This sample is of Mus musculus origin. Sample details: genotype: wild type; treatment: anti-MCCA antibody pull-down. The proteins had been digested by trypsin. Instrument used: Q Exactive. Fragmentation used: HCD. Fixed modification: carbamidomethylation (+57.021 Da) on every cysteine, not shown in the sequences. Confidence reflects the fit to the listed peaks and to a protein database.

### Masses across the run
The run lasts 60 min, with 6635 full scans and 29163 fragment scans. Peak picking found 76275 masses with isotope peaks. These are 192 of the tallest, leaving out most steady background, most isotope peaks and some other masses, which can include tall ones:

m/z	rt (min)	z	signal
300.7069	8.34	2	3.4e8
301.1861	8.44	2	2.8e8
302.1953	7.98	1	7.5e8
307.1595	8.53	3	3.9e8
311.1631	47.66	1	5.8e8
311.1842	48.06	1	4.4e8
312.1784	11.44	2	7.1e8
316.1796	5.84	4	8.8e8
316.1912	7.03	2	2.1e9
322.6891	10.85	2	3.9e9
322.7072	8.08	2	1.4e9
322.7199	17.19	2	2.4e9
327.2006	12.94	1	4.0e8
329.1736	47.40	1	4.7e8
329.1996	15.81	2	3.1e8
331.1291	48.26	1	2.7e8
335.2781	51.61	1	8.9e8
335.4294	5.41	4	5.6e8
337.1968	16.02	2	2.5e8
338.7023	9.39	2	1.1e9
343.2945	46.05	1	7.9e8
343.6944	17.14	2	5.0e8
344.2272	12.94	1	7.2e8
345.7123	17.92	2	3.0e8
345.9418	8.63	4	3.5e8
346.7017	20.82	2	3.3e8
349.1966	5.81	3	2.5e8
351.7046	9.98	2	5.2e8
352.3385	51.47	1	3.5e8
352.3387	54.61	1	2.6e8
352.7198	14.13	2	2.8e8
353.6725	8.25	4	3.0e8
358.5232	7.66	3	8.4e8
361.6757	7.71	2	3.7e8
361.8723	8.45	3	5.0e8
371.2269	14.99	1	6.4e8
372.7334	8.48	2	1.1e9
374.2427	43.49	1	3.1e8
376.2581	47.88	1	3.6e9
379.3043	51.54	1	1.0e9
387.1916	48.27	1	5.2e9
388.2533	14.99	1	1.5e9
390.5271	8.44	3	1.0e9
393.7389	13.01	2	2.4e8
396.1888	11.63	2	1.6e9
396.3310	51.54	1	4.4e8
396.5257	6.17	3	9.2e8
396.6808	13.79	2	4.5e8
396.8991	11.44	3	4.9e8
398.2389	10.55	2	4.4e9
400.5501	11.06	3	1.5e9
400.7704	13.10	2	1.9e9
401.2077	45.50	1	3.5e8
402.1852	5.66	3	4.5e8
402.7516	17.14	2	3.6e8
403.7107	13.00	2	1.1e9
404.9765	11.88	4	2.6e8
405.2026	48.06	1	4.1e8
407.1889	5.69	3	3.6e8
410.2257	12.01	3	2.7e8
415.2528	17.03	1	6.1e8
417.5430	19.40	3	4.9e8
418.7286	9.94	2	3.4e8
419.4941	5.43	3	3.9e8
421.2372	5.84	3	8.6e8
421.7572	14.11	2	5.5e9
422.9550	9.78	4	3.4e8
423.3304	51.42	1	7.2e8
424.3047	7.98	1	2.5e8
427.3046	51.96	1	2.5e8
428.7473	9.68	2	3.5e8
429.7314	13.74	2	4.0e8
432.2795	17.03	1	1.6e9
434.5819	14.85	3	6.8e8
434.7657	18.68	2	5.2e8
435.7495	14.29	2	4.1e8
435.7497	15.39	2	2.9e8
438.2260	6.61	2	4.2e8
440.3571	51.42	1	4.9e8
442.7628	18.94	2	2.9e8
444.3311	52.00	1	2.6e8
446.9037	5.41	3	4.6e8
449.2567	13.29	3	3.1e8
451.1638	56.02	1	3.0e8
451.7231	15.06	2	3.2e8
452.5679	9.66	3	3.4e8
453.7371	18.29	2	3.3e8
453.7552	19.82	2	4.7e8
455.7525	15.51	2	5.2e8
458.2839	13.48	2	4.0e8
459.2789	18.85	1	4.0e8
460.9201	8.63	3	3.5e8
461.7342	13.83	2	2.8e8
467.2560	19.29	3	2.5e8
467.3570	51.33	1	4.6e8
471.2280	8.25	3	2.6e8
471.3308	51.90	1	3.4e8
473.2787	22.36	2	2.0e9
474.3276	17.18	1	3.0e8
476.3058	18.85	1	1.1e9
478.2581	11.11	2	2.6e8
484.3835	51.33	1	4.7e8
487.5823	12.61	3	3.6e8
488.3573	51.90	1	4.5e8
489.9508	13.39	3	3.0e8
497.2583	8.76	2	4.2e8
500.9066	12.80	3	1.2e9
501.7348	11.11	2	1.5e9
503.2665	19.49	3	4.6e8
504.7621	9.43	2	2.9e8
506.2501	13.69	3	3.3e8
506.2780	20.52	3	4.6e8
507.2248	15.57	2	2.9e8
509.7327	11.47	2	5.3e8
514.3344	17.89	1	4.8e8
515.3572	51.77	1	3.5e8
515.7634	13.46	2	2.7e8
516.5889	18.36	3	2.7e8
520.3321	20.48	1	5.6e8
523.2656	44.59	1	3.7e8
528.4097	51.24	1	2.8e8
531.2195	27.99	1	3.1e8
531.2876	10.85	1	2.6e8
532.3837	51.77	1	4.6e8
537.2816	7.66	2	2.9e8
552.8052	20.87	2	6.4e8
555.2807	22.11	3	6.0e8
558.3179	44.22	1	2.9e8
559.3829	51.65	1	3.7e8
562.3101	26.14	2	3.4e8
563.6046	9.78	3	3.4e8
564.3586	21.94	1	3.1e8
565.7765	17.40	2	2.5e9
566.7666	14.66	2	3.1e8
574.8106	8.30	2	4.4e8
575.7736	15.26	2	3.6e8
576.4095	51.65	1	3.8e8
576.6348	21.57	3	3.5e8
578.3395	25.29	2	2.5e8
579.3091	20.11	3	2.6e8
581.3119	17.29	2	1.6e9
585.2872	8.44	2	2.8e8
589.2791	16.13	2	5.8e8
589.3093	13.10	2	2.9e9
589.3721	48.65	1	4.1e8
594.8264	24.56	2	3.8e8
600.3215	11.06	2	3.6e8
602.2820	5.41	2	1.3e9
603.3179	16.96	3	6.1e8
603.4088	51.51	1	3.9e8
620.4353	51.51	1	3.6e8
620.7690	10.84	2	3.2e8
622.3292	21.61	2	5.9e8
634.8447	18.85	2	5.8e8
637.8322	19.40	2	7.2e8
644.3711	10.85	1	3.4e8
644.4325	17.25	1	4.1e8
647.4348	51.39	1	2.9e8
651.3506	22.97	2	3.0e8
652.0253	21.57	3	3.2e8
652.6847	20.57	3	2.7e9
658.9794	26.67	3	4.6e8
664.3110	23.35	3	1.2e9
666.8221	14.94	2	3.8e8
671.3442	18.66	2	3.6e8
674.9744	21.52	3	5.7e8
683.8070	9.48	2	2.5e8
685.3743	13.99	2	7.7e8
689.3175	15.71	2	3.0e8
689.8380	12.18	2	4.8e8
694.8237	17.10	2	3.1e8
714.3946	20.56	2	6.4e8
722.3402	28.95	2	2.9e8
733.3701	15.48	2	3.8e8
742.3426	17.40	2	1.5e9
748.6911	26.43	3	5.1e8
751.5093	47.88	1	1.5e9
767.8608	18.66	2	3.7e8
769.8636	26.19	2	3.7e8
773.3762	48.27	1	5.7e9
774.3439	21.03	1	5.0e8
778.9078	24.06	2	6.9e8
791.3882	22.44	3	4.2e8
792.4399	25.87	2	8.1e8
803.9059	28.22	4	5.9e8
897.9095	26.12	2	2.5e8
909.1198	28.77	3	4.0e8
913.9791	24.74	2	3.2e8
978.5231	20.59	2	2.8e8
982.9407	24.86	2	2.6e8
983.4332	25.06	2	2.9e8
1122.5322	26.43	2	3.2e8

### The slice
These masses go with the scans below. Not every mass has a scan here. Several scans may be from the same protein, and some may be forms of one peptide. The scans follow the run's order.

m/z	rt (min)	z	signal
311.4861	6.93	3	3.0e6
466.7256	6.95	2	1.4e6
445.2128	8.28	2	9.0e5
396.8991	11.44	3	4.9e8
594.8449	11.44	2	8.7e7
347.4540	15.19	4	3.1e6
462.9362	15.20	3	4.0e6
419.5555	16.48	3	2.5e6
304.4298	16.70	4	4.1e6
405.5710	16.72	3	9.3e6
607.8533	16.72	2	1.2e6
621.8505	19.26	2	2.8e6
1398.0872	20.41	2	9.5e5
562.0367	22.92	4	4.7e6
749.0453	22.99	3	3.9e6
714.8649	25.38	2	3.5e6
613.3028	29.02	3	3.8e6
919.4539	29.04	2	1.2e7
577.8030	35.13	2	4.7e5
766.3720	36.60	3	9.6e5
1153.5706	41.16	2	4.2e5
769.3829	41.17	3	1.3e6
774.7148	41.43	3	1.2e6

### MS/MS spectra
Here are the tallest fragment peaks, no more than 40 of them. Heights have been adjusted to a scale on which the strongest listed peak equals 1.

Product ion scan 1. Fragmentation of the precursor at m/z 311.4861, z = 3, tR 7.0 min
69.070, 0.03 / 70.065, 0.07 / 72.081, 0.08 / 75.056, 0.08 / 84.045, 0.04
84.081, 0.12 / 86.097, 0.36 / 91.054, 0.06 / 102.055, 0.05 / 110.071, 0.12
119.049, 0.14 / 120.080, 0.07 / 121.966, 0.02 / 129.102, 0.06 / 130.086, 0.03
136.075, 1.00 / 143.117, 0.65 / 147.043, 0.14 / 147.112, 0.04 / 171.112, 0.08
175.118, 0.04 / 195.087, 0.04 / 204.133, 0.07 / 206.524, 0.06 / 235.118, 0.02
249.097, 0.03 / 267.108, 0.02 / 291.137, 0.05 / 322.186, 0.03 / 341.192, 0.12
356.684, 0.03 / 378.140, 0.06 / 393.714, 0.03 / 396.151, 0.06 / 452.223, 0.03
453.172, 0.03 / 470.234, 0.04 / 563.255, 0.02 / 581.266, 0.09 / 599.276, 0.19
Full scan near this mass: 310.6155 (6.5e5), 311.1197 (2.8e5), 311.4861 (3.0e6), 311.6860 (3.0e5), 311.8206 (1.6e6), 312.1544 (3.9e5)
Candidates, best first: {"YGIEEHGK": "99%"}
Source protein: Gap junction alpha-1 protein (Gja1, P23242)
Fragment ions: 136.075 imm. Y, 143.117 int GI-CO, 86.097 imm. L/I, 599.276 y5, 341.192 y3, 84.081 imm. K-NH3, 110.071 imm. H, 581.266 y5-H2O, 171.112 int GI, 204.133 y2, 129.102 y1-H2O, 396.151 int EEH, 378.140 int EEH-H2O, 291.137 y5-H2O++, 102.055 imm. E, 470.234 y4, 84.045 imm. E-H2O, 147.112 y1, 195.087 int HG, 453.172 int EEHG, 249.097 int EH-H2O, 452.223 y4-H2O, 356.684 y6++, 130.086 y1-NH3, 267.108 int EH

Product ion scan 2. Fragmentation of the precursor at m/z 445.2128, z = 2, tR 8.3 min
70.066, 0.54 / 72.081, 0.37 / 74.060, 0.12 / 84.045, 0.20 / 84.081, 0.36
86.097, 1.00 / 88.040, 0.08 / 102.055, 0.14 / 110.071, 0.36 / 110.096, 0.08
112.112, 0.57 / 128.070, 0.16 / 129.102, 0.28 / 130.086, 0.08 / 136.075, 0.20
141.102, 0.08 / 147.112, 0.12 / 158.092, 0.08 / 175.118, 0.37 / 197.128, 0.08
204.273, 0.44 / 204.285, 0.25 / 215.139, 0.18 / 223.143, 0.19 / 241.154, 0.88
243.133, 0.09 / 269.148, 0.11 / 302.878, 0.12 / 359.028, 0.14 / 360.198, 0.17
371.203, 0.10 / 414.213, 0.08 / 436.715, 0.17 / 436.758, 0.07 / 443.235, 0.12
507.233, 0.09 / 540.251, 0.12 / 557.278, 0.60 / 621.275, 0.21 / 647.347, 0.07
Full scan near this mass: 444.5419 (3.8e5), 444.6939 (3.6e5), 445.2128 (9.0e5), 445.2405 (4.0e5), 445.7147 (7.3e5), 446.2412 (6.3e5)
Candidates, best first: {"(+26)-ELNM(ox)GQR": "60%"}
Source protein: Medium-chain specific acyl-CoA dehydrogenase, mitochondrial (Acadm, P45952), if the peptide is right
Fragment ions: 86.097 imm. L/I, 241.154 a2, 557.278 y5-CH4SO, 175.118 y1, 621.275 y5, 84.045 imm. E-H2O, 360.198 y3, 128.070 a1, 102.055 imm. E, 443.235 y4-CH4SO, 269.148 b2, 507.233 y4, 158.092 y1-NH3

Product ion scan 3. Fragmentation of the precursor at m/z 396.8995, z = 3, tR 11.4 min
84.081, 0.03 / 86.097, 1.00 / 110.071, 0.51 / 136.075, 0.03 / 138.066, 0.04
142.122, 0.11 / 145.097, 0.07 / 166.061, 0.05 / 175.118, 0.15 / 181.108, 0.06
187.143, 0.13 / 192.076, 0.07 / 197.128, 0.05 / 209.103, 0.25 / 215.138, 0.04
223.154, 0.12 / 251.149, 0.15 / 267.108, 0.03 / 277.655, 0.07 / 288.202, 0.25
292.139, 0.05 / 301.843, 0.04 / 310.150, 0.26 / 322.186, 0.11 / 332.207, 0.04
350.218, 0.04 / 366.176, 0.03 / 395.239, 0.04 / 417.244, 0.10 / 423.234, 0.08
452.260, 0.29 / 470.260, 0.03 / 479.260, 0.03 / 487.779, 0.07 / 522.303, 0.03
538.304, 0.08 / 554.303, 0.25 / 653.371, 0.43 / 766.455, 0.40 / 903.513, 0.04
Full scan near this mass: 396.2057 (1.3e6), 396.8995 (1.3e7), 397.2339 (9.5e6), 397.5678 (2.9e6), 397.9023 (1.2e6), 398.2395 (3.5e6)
Candidates, best first: {"ITAHLVHELR": "99%"}
Source protein: 3-ketoacyl-CoA thiolase, mitochondrial (Acaa2, Q8BWT1)
Fragment ions: 86.097 imm. L/I, 110.071 imm. H, 653.371 y5, 766.455 y6, 452.260 y7++, 310.150 int TAH, 288.202 y2, 554.303 y4, 209.103 int AH, 175.118 y1, 251.149 int HL, 187.143 a2, 223.154 int HL-CO, 322.186 int AHL, 417.244 y3, 423.234 b4, 538.304 y9++, 277.655 y4++, 487.779 y8++, 181.108 int AH-CO, 292.139 int TAH-H2O, 197.128 b2-H2O, 350.218 int HLV, 215.138 b2, 301.843 y7+++, 903.513 y7, 395.239 a4, 267.108 int HE, 479.260 int LVHE, 366.176 int VHE

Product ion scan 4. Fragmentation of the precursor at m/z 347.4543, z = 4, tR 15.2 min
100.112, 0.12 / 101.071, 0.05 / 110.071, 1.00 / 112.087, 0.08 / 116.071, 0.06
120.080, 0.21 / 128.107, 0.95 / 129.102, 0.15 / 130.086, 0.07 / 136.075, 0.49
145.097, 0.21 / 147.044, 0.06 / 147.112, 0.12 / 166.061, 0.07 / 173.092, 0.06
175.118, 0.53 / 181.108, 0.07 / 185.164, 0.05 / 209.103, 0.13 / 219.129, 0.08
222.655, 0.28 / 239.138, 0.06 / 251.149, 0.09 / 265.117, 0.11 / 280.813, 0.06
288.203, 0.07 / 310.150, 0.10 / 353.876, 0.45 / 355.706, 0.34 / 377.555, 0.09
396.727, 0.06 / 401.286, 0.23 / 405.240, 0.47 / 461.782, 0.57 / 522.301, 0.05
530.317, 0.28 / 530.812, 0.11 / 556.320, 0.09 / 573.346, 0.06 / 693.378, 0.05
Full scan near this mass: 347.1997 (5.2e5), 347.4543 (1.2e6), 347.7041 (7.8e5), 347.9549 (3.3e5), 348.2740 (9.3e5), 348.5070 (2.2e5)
Candidates, best first: {"(ac)-ITAHLVHELRR": "85%"}
Source protein: 3-ketoacyl-CoA thiolase, mitochondrial (Acaa2, Q8BWT1)
Fragment ions: 110.071 imm. H, 128.107 a1, 461.782 y7++, 175.118 y1, 405.240 y6++, 353.876 y8+++, 355.706 y5++, 222.655 y3++, 145.097 int TA-CO, 209.103 int AH, 310.150 int TAH, 251.149 int HL, 377.555 y9+++, 556.320 y4-NH3, 112.087 imm. R-NH3, 181.108 int AH-CO, 239.138 b2-H2O, 573.346 y4, 173.092 int TA, 396.727 y6-NH3++, 693.378 y5-NH3

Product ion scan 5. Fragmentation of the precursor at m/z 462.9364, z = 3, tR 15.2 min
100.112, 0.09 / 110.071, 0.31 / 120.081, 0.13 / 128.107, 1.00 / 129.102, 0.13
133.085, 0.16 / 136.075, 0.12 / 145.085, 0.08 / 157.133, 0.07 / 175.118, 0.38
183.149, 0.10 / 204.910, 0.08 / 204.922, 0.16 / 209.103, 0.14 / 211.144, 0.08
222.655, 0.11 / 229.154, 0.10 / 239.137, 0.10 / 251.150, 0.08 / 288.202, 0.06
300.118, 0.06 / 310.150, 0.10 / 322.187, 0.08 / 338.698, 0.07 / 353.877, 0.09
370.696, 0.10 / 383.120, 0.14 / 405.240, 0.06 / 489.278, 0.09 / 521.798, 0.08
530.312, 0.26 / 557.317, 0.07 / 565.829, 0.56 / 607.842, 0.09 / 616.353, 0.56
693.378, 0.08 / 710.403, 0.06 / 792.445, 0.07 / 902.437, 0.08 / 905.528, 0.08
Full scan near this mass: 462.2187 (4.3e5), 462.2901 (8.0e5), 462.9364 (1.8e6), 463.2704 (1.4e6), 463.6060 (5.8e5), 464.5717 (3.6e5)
The same neutral mass as scan 4, in a different charge state and at about the same time. Recurring here: scan 4's y1, y3++, y6++ and y8+++.
Candidates, best first: {"(ac)-ITAHLVHELRR": "90%"}
Source protein: 3-ketoacyl-CoA thiolase, mitochondrial (Acaa2, Q8BWT1)
Fragment ions: 128.107 a1, 616.353 y10++, 565.829 y9++, 175.118 y1, 110.071 imm. H, 530.312 y8++, 209.103 int AH, 222.655 y3++, 310.150 int TAH, 229.154 a2, 239.137 b2-H2O, 353.877 y8+++, 607.842 y10-NH3++, 251.150 int HL, 322.187 int AHL, 521.798 y8-NH3++, 693.378 y5-NH3, 905.528 y7-NH3, 557.317 y9-NH3++, 792.445 y6-NH3, 405.240 y6++, 710.403 y5

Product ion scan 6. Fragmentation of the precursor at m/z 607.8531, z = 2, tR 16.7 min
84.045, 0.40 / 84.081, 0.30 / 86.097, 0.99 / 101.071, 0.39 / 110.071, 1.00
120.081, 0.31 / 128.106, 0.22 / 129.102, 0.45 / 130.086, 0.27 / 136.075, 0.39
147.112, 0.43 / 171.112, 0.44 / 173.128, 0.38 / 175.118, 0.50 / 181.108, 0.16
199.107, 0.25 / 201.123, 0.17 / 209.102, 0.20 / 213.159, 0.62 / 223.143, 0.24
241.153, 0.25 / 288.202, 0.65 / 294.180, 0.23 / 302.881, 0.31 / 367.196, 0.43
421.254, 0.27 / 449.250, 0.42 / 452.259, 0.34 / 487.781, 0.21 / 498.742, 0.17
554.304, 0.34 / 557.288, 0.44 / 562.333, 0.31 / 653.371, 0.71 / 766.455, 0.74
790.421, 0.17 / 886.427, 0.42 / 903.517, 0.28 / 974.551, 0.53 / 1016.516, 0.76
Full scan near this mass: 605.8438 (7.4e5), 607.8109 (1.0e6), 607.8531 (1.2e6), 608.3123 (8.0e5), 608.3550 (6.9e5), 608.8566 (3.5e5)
Against scan 3, the neutral mass is about 26.01 Da heavier. Recurring here: that scan's y1, y2, y4, y5, y6, y7, y7++ and y8++. Moved by the same mass: that scan's b2 to 241.153, b4 to 449.250.
Candidates, best first: {"(+26)-ITAHLVHELR": "85%"}
Source protein: 3-ketoacyl-CoA thiolase, mitochondrial (Acaa2, Q8BWT1)
Fragment ions: 110.071 imm. H, 86.097 imm. L/I, 766.455 y6, 653.371 y5, 288.202 y2, 213.159 a2, 974.551 y8, 175.118 y1, 449.250 b4, 84.045 imm. E-H2O, 452.259 y7++, 554.304 y4, 562.333 b5, 903.517 y7, 421.254 a4, 241.153 b2, 223.143 b2-H2O, 294.180 b3-H2O, 487.781 y8++, 209.102 int AH, 181.108 int AH-CO

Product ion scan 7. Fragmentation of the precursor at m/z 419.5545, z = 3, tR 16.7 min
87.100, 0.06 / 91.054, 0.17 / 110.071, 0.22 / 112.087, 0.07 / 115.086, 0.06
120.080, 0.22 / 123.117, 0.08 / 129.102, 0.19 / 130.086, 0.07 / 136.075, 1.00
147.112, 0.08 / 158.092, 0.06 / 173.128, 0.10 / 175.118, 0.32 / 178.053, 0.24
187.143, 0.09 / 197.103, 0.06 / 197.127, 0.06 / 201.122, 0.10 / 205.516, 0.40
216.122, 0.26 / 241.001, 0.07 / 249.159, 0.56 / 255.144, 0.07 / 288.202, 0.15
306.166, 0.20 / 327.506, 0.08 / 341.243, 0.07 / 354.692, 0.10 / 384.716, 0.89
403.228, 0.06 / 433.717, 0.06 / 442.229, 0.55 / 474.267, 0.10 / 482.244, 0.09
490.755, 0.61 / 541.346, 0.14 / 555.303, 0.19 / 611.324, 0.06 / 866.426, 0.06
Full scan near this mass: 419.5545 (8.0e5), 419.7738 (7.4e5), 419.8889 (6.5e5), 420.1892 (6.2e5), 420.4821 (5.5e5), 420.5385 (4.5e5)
Candidates, best first: {"YIPN(deam)GRPWPR": "99%"}
Source protein: RNA-binding motif, single-stranded-interacting protein 1 (Rbms1, Q91W59)
Fragment ions: 136.075 imm. Y, 384.716 y6++, 490.755 y8++, 249.159 a2, 442.229 y7++, 175.118 y1, 555.303 y4, 482.244 y8-NH3++, 327.506 y8+++, 112.087 imm. R-NH3, 255.144 y2-NH3, 866.426 y7-NH3, 433.717 y7-NH3++, 158.092 y1-NH3

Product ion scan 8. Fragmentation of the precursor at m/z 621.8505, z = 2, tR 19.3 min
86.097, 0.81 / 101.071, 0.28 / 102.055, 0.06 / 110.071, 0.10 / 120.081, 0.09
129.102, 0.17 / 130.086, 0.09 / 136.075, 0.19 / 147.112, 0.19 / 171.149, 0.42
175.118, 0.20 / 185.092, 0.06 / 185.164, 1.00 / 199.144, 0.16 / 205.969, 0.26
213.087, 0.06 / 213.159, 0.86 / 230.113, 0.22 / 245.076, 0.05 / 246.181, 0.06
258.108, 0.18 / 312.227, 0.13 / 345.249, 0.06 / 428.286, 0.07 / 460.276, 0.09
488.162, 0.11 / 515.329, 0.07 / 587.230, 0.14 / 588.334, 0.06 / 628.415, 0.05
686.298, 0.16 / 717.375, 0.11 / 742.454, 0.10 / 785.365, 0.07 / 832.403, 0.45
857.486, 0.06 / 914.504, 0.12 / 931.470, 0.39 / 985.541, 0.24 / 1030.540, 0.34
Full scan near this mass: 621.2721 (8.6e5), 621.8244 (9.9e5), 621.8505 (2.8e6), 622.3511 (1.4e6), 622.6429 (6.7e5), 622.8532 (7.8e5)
Candidates, best first: {"LVVVDEQDVVK": "75%"}
Fragment ions: 185.164 a2, 213.159 b2, 86.097 imm. L/I, 832.403 y7, 171.149 int VV-CO, 931.470 y8, 1030.540 y9, 101.071 imm. Q, 230.113 int EQ-CO, 147.112 y1, 258.108 int EQ, 129.102 y1-H2O, 199.144 int VV, 312.227 b3, 717.375 y6, 488.162 int DEQD, 460.276 y4, 130.086 y1-NH3, 345.249 y3, 246.181 y2, 588.334 y5, 102.055 imm. E, 245.076 int DE

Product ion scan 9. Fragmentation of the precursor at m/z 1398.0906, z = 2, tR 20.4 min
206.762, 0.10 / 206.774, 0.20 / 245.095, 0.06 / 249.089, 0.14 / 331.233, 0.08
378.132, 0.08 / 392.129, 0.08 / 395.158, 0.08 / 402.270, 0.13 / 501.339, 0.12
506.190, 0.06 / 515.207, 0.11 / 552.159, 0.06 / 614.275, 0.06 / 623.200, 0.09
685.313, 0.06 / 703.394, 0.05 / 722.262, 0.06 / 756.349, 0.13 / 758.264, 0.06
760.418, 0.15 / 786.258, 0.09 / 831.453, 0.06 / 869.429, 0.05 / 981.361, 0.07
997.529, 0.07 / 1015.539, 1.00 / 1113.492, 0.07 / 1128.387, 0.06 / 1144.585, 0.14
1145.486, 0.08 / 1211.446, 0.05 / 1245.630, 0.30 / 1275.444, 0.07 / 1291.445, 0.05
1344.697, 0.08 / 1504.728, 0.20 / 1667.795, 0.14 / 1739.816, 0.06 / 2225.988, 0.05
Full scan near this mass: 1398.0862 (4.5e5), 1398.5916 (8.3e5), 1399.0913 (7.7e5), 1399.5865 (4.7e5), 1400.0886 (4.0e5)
Candidates, best first: {"M(ox)TEQPM(diox)MCAYCVTEPSAGSDVAAIK": "50%", "M(ox)TEQPMM(diox)CAYCVTEPSAGSDVAAIK": "40%"}
Source protein: Medium-chain specific acyl-CoA dehydrogenase, mitochondrial (Acadm, P45952)
Fragment ions under the best match: 1015.539 y11, 1245.630 y13, 1504.728 y15, 760.418 y8, 249.089 b2, 1144.585 y12, 1667.795 y16, 402.270 y4, 501.339 y5, 515.207 int PSAGSD, 623.200 int PM(diox)MCA, 786.258 int PM(diox)MCAY, 331.233 y3, 1344.697 y14, 1145.486 y21++, 392.129 int PM(diox)M, 378.132 b3, 997.529 y11-H2O, 506.190 b4, 831.453 y9, 552.159 int PM(diox)MC, 1128.387 b9, 703.394 y7, 1291.445 b10

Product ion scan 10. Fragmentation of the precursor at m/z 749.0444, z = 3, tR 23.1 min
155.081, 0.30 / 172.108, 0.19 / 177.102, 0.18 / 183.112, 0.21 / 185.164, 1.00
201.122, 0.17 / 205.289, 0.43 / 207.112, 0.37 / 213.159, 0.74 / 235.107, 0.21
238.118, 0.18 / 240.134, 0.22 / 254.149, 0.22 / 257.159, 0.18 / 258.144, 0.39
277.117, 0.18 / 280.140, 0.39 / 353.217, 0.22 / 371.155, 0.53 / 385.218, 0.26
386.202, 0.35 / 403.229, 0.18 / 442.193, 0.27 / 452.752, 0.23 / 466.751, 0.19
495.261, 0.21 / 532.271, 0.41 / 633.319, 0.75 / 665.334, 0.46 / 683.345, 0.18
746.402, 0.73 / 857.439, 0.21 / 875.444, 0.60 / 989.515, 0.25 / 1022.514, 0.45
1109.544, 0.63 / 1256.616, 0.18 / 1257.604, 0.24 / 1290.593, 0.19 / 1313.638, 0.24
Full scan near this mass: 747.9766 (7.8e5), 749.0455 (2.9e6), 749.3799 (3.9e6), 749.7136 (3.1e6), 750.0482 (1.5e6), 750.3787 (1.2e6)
Candidates, best first: {"AAHKQEPGLGFSFELTEQQK": "99%"}
Source protein: Medium-chain specific acyl-CoA dehydrogenase, mitochondrial (Acadm, P45952)
Fragment ions: 633.319 y5, 746.402 y6, 1109.544 y9, 875.444 y7, 665.334 b6, 1022.514 y8, 532.271 y4, 280.140 b3, 258.144 y2-NH3, 207.112 int FS-CO, 386.202 y3-NH3, 155.081 int PG, 385.218 y3-H2O, 989.515 b10, 1313.638 y11, 235.107 int FS, 495.261 b10++, 857.439 b16++, 466.751 b9++, 1256.616 y10, 257.159 y2-H2O, 277.117 int FE, 403.229 y3

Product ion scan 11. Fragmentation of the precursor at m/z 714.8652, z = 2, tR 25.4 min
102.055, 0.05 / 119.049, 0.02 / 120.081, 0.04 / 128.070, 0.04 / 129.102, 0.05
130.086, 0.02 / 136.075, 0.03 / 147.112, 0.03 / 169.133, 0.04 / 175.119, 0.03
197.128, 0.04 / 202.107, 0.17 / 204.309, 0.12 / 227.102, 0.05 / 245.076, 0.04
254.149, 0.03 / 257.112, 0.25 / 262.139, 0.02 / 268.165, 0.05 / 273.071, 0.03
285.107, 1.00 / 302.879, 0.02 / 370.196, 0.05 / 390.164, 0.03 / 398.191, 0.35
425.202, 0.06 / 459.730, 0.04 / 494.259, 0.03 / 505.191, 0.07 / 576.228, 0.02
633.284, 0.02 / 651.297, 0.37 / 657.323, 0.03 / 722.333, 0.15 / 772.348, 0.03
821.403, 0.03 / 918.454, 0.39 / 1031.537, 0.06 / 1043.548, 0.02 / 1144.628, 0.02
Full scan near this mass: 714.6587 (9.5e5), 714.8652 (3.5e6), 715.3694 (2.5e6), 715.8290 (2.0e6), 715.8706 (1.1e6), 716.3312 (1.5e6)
Candidates, best first: {"(+26)-EEIIPVAPEYDK": "90%"}
Source protein: Medium-chain specific acyl-CoA dehydrogenase, mitochondrial (Acadm, P45952)
Fragment ions: 285.107 b2, 918.454 y8, 651.297 y5, 398.191 b3, 257.112 a2, 722.333 y6, 505.191 int PEYD, 425.202 y3, 1031.537 y9, 129.102 y1-H2O, 268.165 int PVA, 370.196 a3, 102.055 imm. E, 227.102 int PE, 169.133 int PV-CO, 128.070 a1, 197.128 int PV, 459.730 y8++, 390.164 int PEY, 136.075 imm. Y, 147.112 y1, 494.259 int PVAPE, 657.323 int PVAPEY, 821.403 y7, 633.284 y5-H2O, 1144.628 y10, 130.086 y1-NH3, 262.139 y2

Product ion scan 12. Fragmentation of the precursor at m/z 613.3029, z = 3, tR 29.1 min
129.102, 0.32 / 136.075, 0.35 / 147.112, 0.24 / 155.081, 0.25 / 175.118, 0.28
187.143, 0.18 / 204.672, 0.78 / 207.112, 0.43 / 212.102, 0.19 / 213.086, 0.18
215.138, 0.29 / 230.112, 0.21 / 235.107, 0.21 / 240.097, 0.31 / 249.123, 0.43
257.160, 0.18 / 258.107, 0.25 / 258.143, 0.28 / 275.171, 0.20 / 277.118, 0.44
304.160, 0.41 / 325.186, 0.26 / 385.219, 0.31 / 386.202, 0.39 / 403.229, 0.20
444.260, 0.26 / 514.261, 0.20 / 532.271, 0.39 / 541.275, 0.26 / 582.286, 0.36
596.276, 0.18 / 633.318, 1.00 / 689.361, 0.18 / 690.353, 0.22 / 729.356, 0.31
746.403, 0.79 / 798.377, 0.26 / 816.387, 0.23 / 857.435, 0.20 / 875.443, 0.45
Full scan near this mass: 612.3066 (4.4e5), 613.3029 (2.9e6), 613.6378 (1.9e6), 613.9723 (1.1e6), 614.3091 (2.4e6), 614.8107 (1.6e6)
Relative to scan 10, the neutral mass is about 407.22 Da lighter. The peaks in common include scan 10's y3, y4, y5, y6 and y7. Shifted by that mass: that scan's b6 to 258.107 (b2 here), b10 to 582.286 (b6 here).
Candidates, best first: {"QEPGLGFSFELTEQQK": "99%"}
Source protein: Medium-chain specific acyl-CoA dehydrogenase, mitochondrial (Acadm, P45952)
Fragment ions: 633.318 y5, 746.403 y6, 875.443 y7, 277.118 int FE, 249.123 int FE-CO, 207.112 int FS-CO, 532.271 y4, 386.202 y3-NH3, 582.286 b6, 129.102 y1-H2O, 240.097 b2-H2O, 729.356 b7, 385.219 y3-H2O, 215.138 int LT, 258.143 y2-NH3, 798.377 b8-H2O, 325.186 int PGLG, 258.107 b2, 155.081 int PG, 147.112 y1, 816.387 b8, 235.107 int FS, 230.112 a2, 514.261 y4-H2O, 275.171 y2, 857.435 y7-H2O, 403.229 y3, 257.160 y2-H2O, 187.143 int LT-CO

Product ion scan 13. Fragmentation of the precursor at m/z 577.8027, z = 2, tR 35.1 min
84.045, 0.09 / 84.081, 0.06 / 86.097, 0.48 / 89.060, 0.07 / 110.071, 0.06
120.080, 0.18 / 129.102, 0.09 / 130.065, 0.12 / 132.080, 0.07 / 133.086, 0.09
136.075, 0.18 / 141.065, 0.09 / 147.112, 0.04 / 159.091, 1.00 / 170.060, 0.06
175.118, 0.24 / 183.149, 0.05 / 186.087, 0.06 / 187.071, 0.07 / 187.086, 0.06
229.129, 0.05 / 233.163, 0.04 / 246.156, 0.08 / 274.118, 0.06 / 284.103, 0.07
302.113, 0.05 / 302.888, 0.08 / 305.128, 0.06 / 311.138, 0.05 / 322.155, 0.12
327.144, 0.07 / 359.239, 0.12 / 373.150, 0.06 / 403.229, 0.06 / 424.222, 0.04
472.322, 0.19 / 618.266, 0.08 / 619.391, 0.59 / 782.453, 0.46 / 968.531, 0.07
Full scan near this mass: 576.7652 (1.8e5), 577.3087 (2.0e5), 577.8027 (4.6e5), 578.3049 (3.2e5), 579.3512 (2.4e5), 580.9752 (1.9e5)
Candidates, best first: {"AN(deam)WYFLLAR": "98%"}
Source protein: Medium-chain specific acyl-CoA dehydrogenase, mitochondrial (Acadm, P45952)
Fragment ions: 159.091 imm. W, 619.391 y5, 86.097 imm. L/I, 782.453 y6, 175.118 y1, 472.322 y4, 136.075 imm. Y, 120.080 imm. F, 359.239 y3, 246.156 y2, 187.071 b2, 968.531 y7, 274.118 int N(deam)W-CO, 373.150 b3, 229.129 y2-NH3, 302.113 int N(deam)W, 311.138 int YF, 424.222 int YFL

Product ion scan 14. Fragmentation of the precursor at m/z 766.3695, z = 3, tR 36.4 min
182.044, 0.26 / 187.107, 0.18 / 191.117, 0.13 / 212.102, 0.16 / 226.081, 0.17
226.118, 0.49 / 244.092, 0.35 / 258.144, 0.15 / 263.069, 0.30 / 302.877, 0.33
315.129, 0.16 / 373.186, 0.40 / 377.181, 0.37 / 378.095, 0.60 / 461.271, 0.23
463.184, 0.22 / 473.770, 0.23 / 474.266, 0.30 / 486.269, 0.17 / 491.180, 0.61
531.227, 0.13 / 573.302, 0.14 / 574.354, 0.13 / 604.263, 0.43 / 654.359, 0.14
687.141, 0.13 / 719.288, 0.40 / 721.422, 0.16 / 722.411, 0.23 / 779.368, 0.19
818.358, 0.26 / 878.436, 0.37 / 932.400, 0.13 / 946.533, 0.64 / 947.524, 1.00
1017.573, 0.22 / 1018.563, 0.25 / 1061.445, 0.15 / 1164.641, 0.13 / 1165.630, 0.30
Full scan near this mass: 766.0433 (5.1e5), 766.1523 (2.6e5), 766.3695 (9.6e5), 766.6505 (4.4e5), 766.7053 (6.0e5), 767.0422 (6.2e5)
Candidates, best first: {"DM(ox)DLIDVNEAFAPQFLSVQK at M+1": "50%", "DM(ox)DLIDVNEAFAPQ(deam)FLSVQK": "20%"}
Source protein: 3-ketoacyl-CoA thiolase, mitochondrial (Acaa2, Q8BWT1), if the peptide is right
Fragment ions under the best match: 946.533 y8, 491.180 b4, 378.095 b3, 226.118 int PQ, 604.263 b5, 373.186 int PQF, 719.288 b6, 244.092 int NE, 263.069 b2, 818.358 b7, 461.271 y4, 473.770 y8++, 1017.573 y9, 463.184 a4, 187.107 int SV, 226.081 int NE-H2O, 486.269 int PQFL, 721.422 y6, 315.129 int NEA, 1061.445 b9, 258.144 y2-NH3, 573.302 int PQFLS, 574.354 y5, 932.400 b8, 1164.641 y10

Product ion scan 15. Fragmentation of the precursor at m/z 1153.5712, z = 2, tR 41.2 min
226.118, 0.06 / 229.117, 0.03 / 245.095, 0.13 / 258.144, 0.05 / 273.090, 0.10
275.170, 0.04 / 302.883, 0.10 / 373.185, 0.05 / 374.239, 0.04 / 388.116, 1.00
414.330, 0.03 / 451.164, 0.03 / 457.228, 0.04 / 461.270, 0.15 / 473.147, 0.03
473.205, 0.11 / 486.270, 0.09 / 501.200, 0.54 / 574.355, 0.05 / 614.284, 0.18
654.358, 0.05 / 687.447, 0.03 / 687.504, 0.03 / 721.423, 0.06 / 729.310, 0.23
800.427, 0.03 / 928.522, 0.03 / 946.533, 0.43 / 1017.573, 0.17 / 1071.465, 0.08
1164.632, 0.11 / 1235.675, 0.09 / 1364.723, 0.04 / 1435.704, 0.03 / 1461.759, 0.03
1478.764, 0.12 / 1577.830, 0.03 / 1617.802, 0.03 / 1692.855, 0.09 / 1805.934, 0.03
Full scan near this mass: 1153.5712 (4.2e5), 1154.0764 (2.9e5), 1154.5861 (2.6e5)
Candidates, best first: {"(+26)-DMDLIDVNEAFAPQFLSVQK": "90%"}
Source protein: 3-ketoacyl-CoA thiolase, mitochondrial (Acaa2, Q8BWT1)
Fragment ions: 388.116 b3, 501.200 b4, 946.533 y8, 729.310 b6, 614.284 b5, 1017.573 y9, 461.270 y4, 245.095 a2, 1478.764 y13, 473.205 a4, 1164.632 y10, 273.090 b2, 1692.855 y15, 1235.675 y11, 486.270 int PQFL, 1071.465 b9, 226.118 int PQ, 721.423 y6, 574.355 y5, 373.185 int PQF, 258.144 y2-NH3, 374.239 y3, 275.170 y2, 457.228 int DLID, 1364.723 y12, 229.117 int DL, 1805.934 y16, 928.522 y8-H2O, 1577.830 y14

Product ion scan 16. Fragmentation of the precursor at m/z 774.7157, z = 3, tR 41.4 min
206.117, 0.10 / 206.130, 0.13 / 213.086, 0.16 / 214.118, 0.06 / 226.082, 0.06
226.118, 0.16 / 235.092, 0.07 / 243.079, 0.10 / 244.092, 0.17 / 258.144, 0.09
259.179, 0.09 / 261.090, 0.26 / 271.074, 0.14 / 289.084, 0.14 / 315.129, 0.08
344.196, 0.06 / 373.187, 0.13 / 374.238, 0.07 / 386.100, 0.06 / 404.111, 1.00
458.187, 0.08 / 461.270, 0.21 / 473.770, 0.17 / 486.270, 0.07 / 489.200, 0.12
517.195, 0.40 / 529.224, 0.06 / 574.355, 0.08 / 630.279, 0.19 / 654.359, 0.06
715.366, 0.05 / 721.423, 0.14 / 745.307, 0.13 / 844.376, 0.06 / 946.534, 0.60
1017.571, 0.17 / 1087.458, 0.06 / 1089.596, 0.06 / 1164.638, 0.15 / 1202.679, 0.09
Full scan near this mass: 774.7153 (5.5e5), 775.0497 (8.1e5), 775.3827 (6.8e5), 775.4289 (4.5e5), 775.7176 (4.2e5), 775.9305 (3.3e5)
Compared with scan 15, this peptide measures about 16.00 Da heavier. The peaks in common include scan 15's y3, y4, y5, y6, y8, y9 and y10. Moved by the same mass: scan 15's b2 to 289.084, b3 to 404.111, b4 to 517.195, b5 to 630.279, b6 to 745.307.
Candidates, best first: {"(+26)-DM(ox)DLIDVNEAFAPQFLSVQK": "90%"}
Source protein: 3-ketoacyl-CoA thiolase, mitochondrial (Acaa2, Q8BWT1)
Fragment ions: 404.111 b3, 946.534 y8, 517.195 b4, 261.090 a2, 461.270 y4, 630.279 b5, 473.770 y8++, 244.092 int NE, 1017.571 y9, 226.118 int PQ, 1164.638 y10, 289.084 b2, 721.423 y6, 271.074 b2-H2O, 745.307 b6, 373.187 int PQF, 489.200 a4, 258.144 y2-NH3, 315.129 int NEA, 458.187 int DVNE, 574.355 y5, 374.238 y3, 486.270 int PQFL, 386.100 b3-H2O, 844.376 b7, 226.082 int NE-H2O, 214.118 int VN, 1087.458 b9

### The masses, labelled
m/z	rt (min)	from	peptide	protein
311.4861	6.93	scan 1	YGIEEHGK	Gja1
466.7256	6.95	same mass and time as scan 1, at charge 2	YGIEEHGK	Gja1
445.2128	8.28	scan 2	(+26)-ELNM(ox)GQR (uncertain)	Acadm, if the peptide is right
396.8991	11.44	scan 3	ITAHLVHELR	Acaa2
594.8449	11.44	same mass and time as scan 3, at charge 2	ITAHLVHELR	Acaa2
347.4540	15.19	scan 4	(ac)-ITAHLVHELRR	Acaa2
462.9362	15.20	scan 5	(ac)-ITAHLVHELRR	Acaa2
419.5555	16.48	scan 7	YIPN(deam)GRPWPR	Rbms1
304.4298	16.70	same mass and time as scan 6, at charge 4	(+26)-ITAHLVHELR	Acaa2
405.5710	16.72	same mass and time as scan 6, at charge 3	(+26)-ITAHLVHELR	Acaa2
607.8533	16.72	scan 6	(+26)-ITAHLVHELR	Acaa2
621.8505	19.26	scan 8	LVVVDEQDVVK (uncertain)	-
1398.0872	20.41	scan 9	M(ox)TEQPM(diox)MCAYCVTEPSAGSDVAAIK (site uncertain)	Acadm
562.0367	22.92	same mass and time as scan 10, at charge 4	AAHKQEPGLGFSFELTEQQK	Acadm
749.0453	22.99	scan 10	AAHKQEPGLGFSFELTEQQK	Acadm
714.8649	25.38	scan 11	(+26)-EEIIPVAPEYDK	Acadm
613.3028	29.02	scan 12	QEPGLGFSFELTEQQK	Acadm
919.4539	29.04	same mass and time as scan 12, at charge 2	QEPGLGFSFELTEQQK	Acadm
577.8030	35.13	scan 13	AN(deam)WYFLLAR	Acadm
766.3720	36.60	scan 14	DM(ox)DLIDVNEAFAPQFLSVQK at M+1 (uncertain)	Acaa2, if the peptide is right
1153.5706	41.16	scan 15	(+26)-DMDLIDVNEAFAPQFLSVQK	Acaa2
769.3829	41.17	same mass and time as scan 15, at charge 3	(+26)-DMDLIDVNEAFAPQFLSVQK	Acaa2
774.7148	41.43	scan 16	(+26)-DM(ox)DLIDVNEAFAPQFLSVQK	Acaa2

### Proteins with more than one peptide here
- Scans 3, 4, 5, 6, 15 and 16: 3 peptides of 3-ketoacyl-CoA thiolase, mitochondrial (Acaa2, Q8BWT1). These scans cover residues 313-332 and 361-371 of its 397 residues. Scan 14 may belong here too.
- Scans 9, 10, 11, 12 and 13: 5 peptides of Medium-chain specific acyl-CoA dehydrogenase, mitochondrial (Acadm, P45952). These scans cover residues 27-46, 58-69, 149-173 and 198-206 of its 421 residues. Scan 2 may belong here too.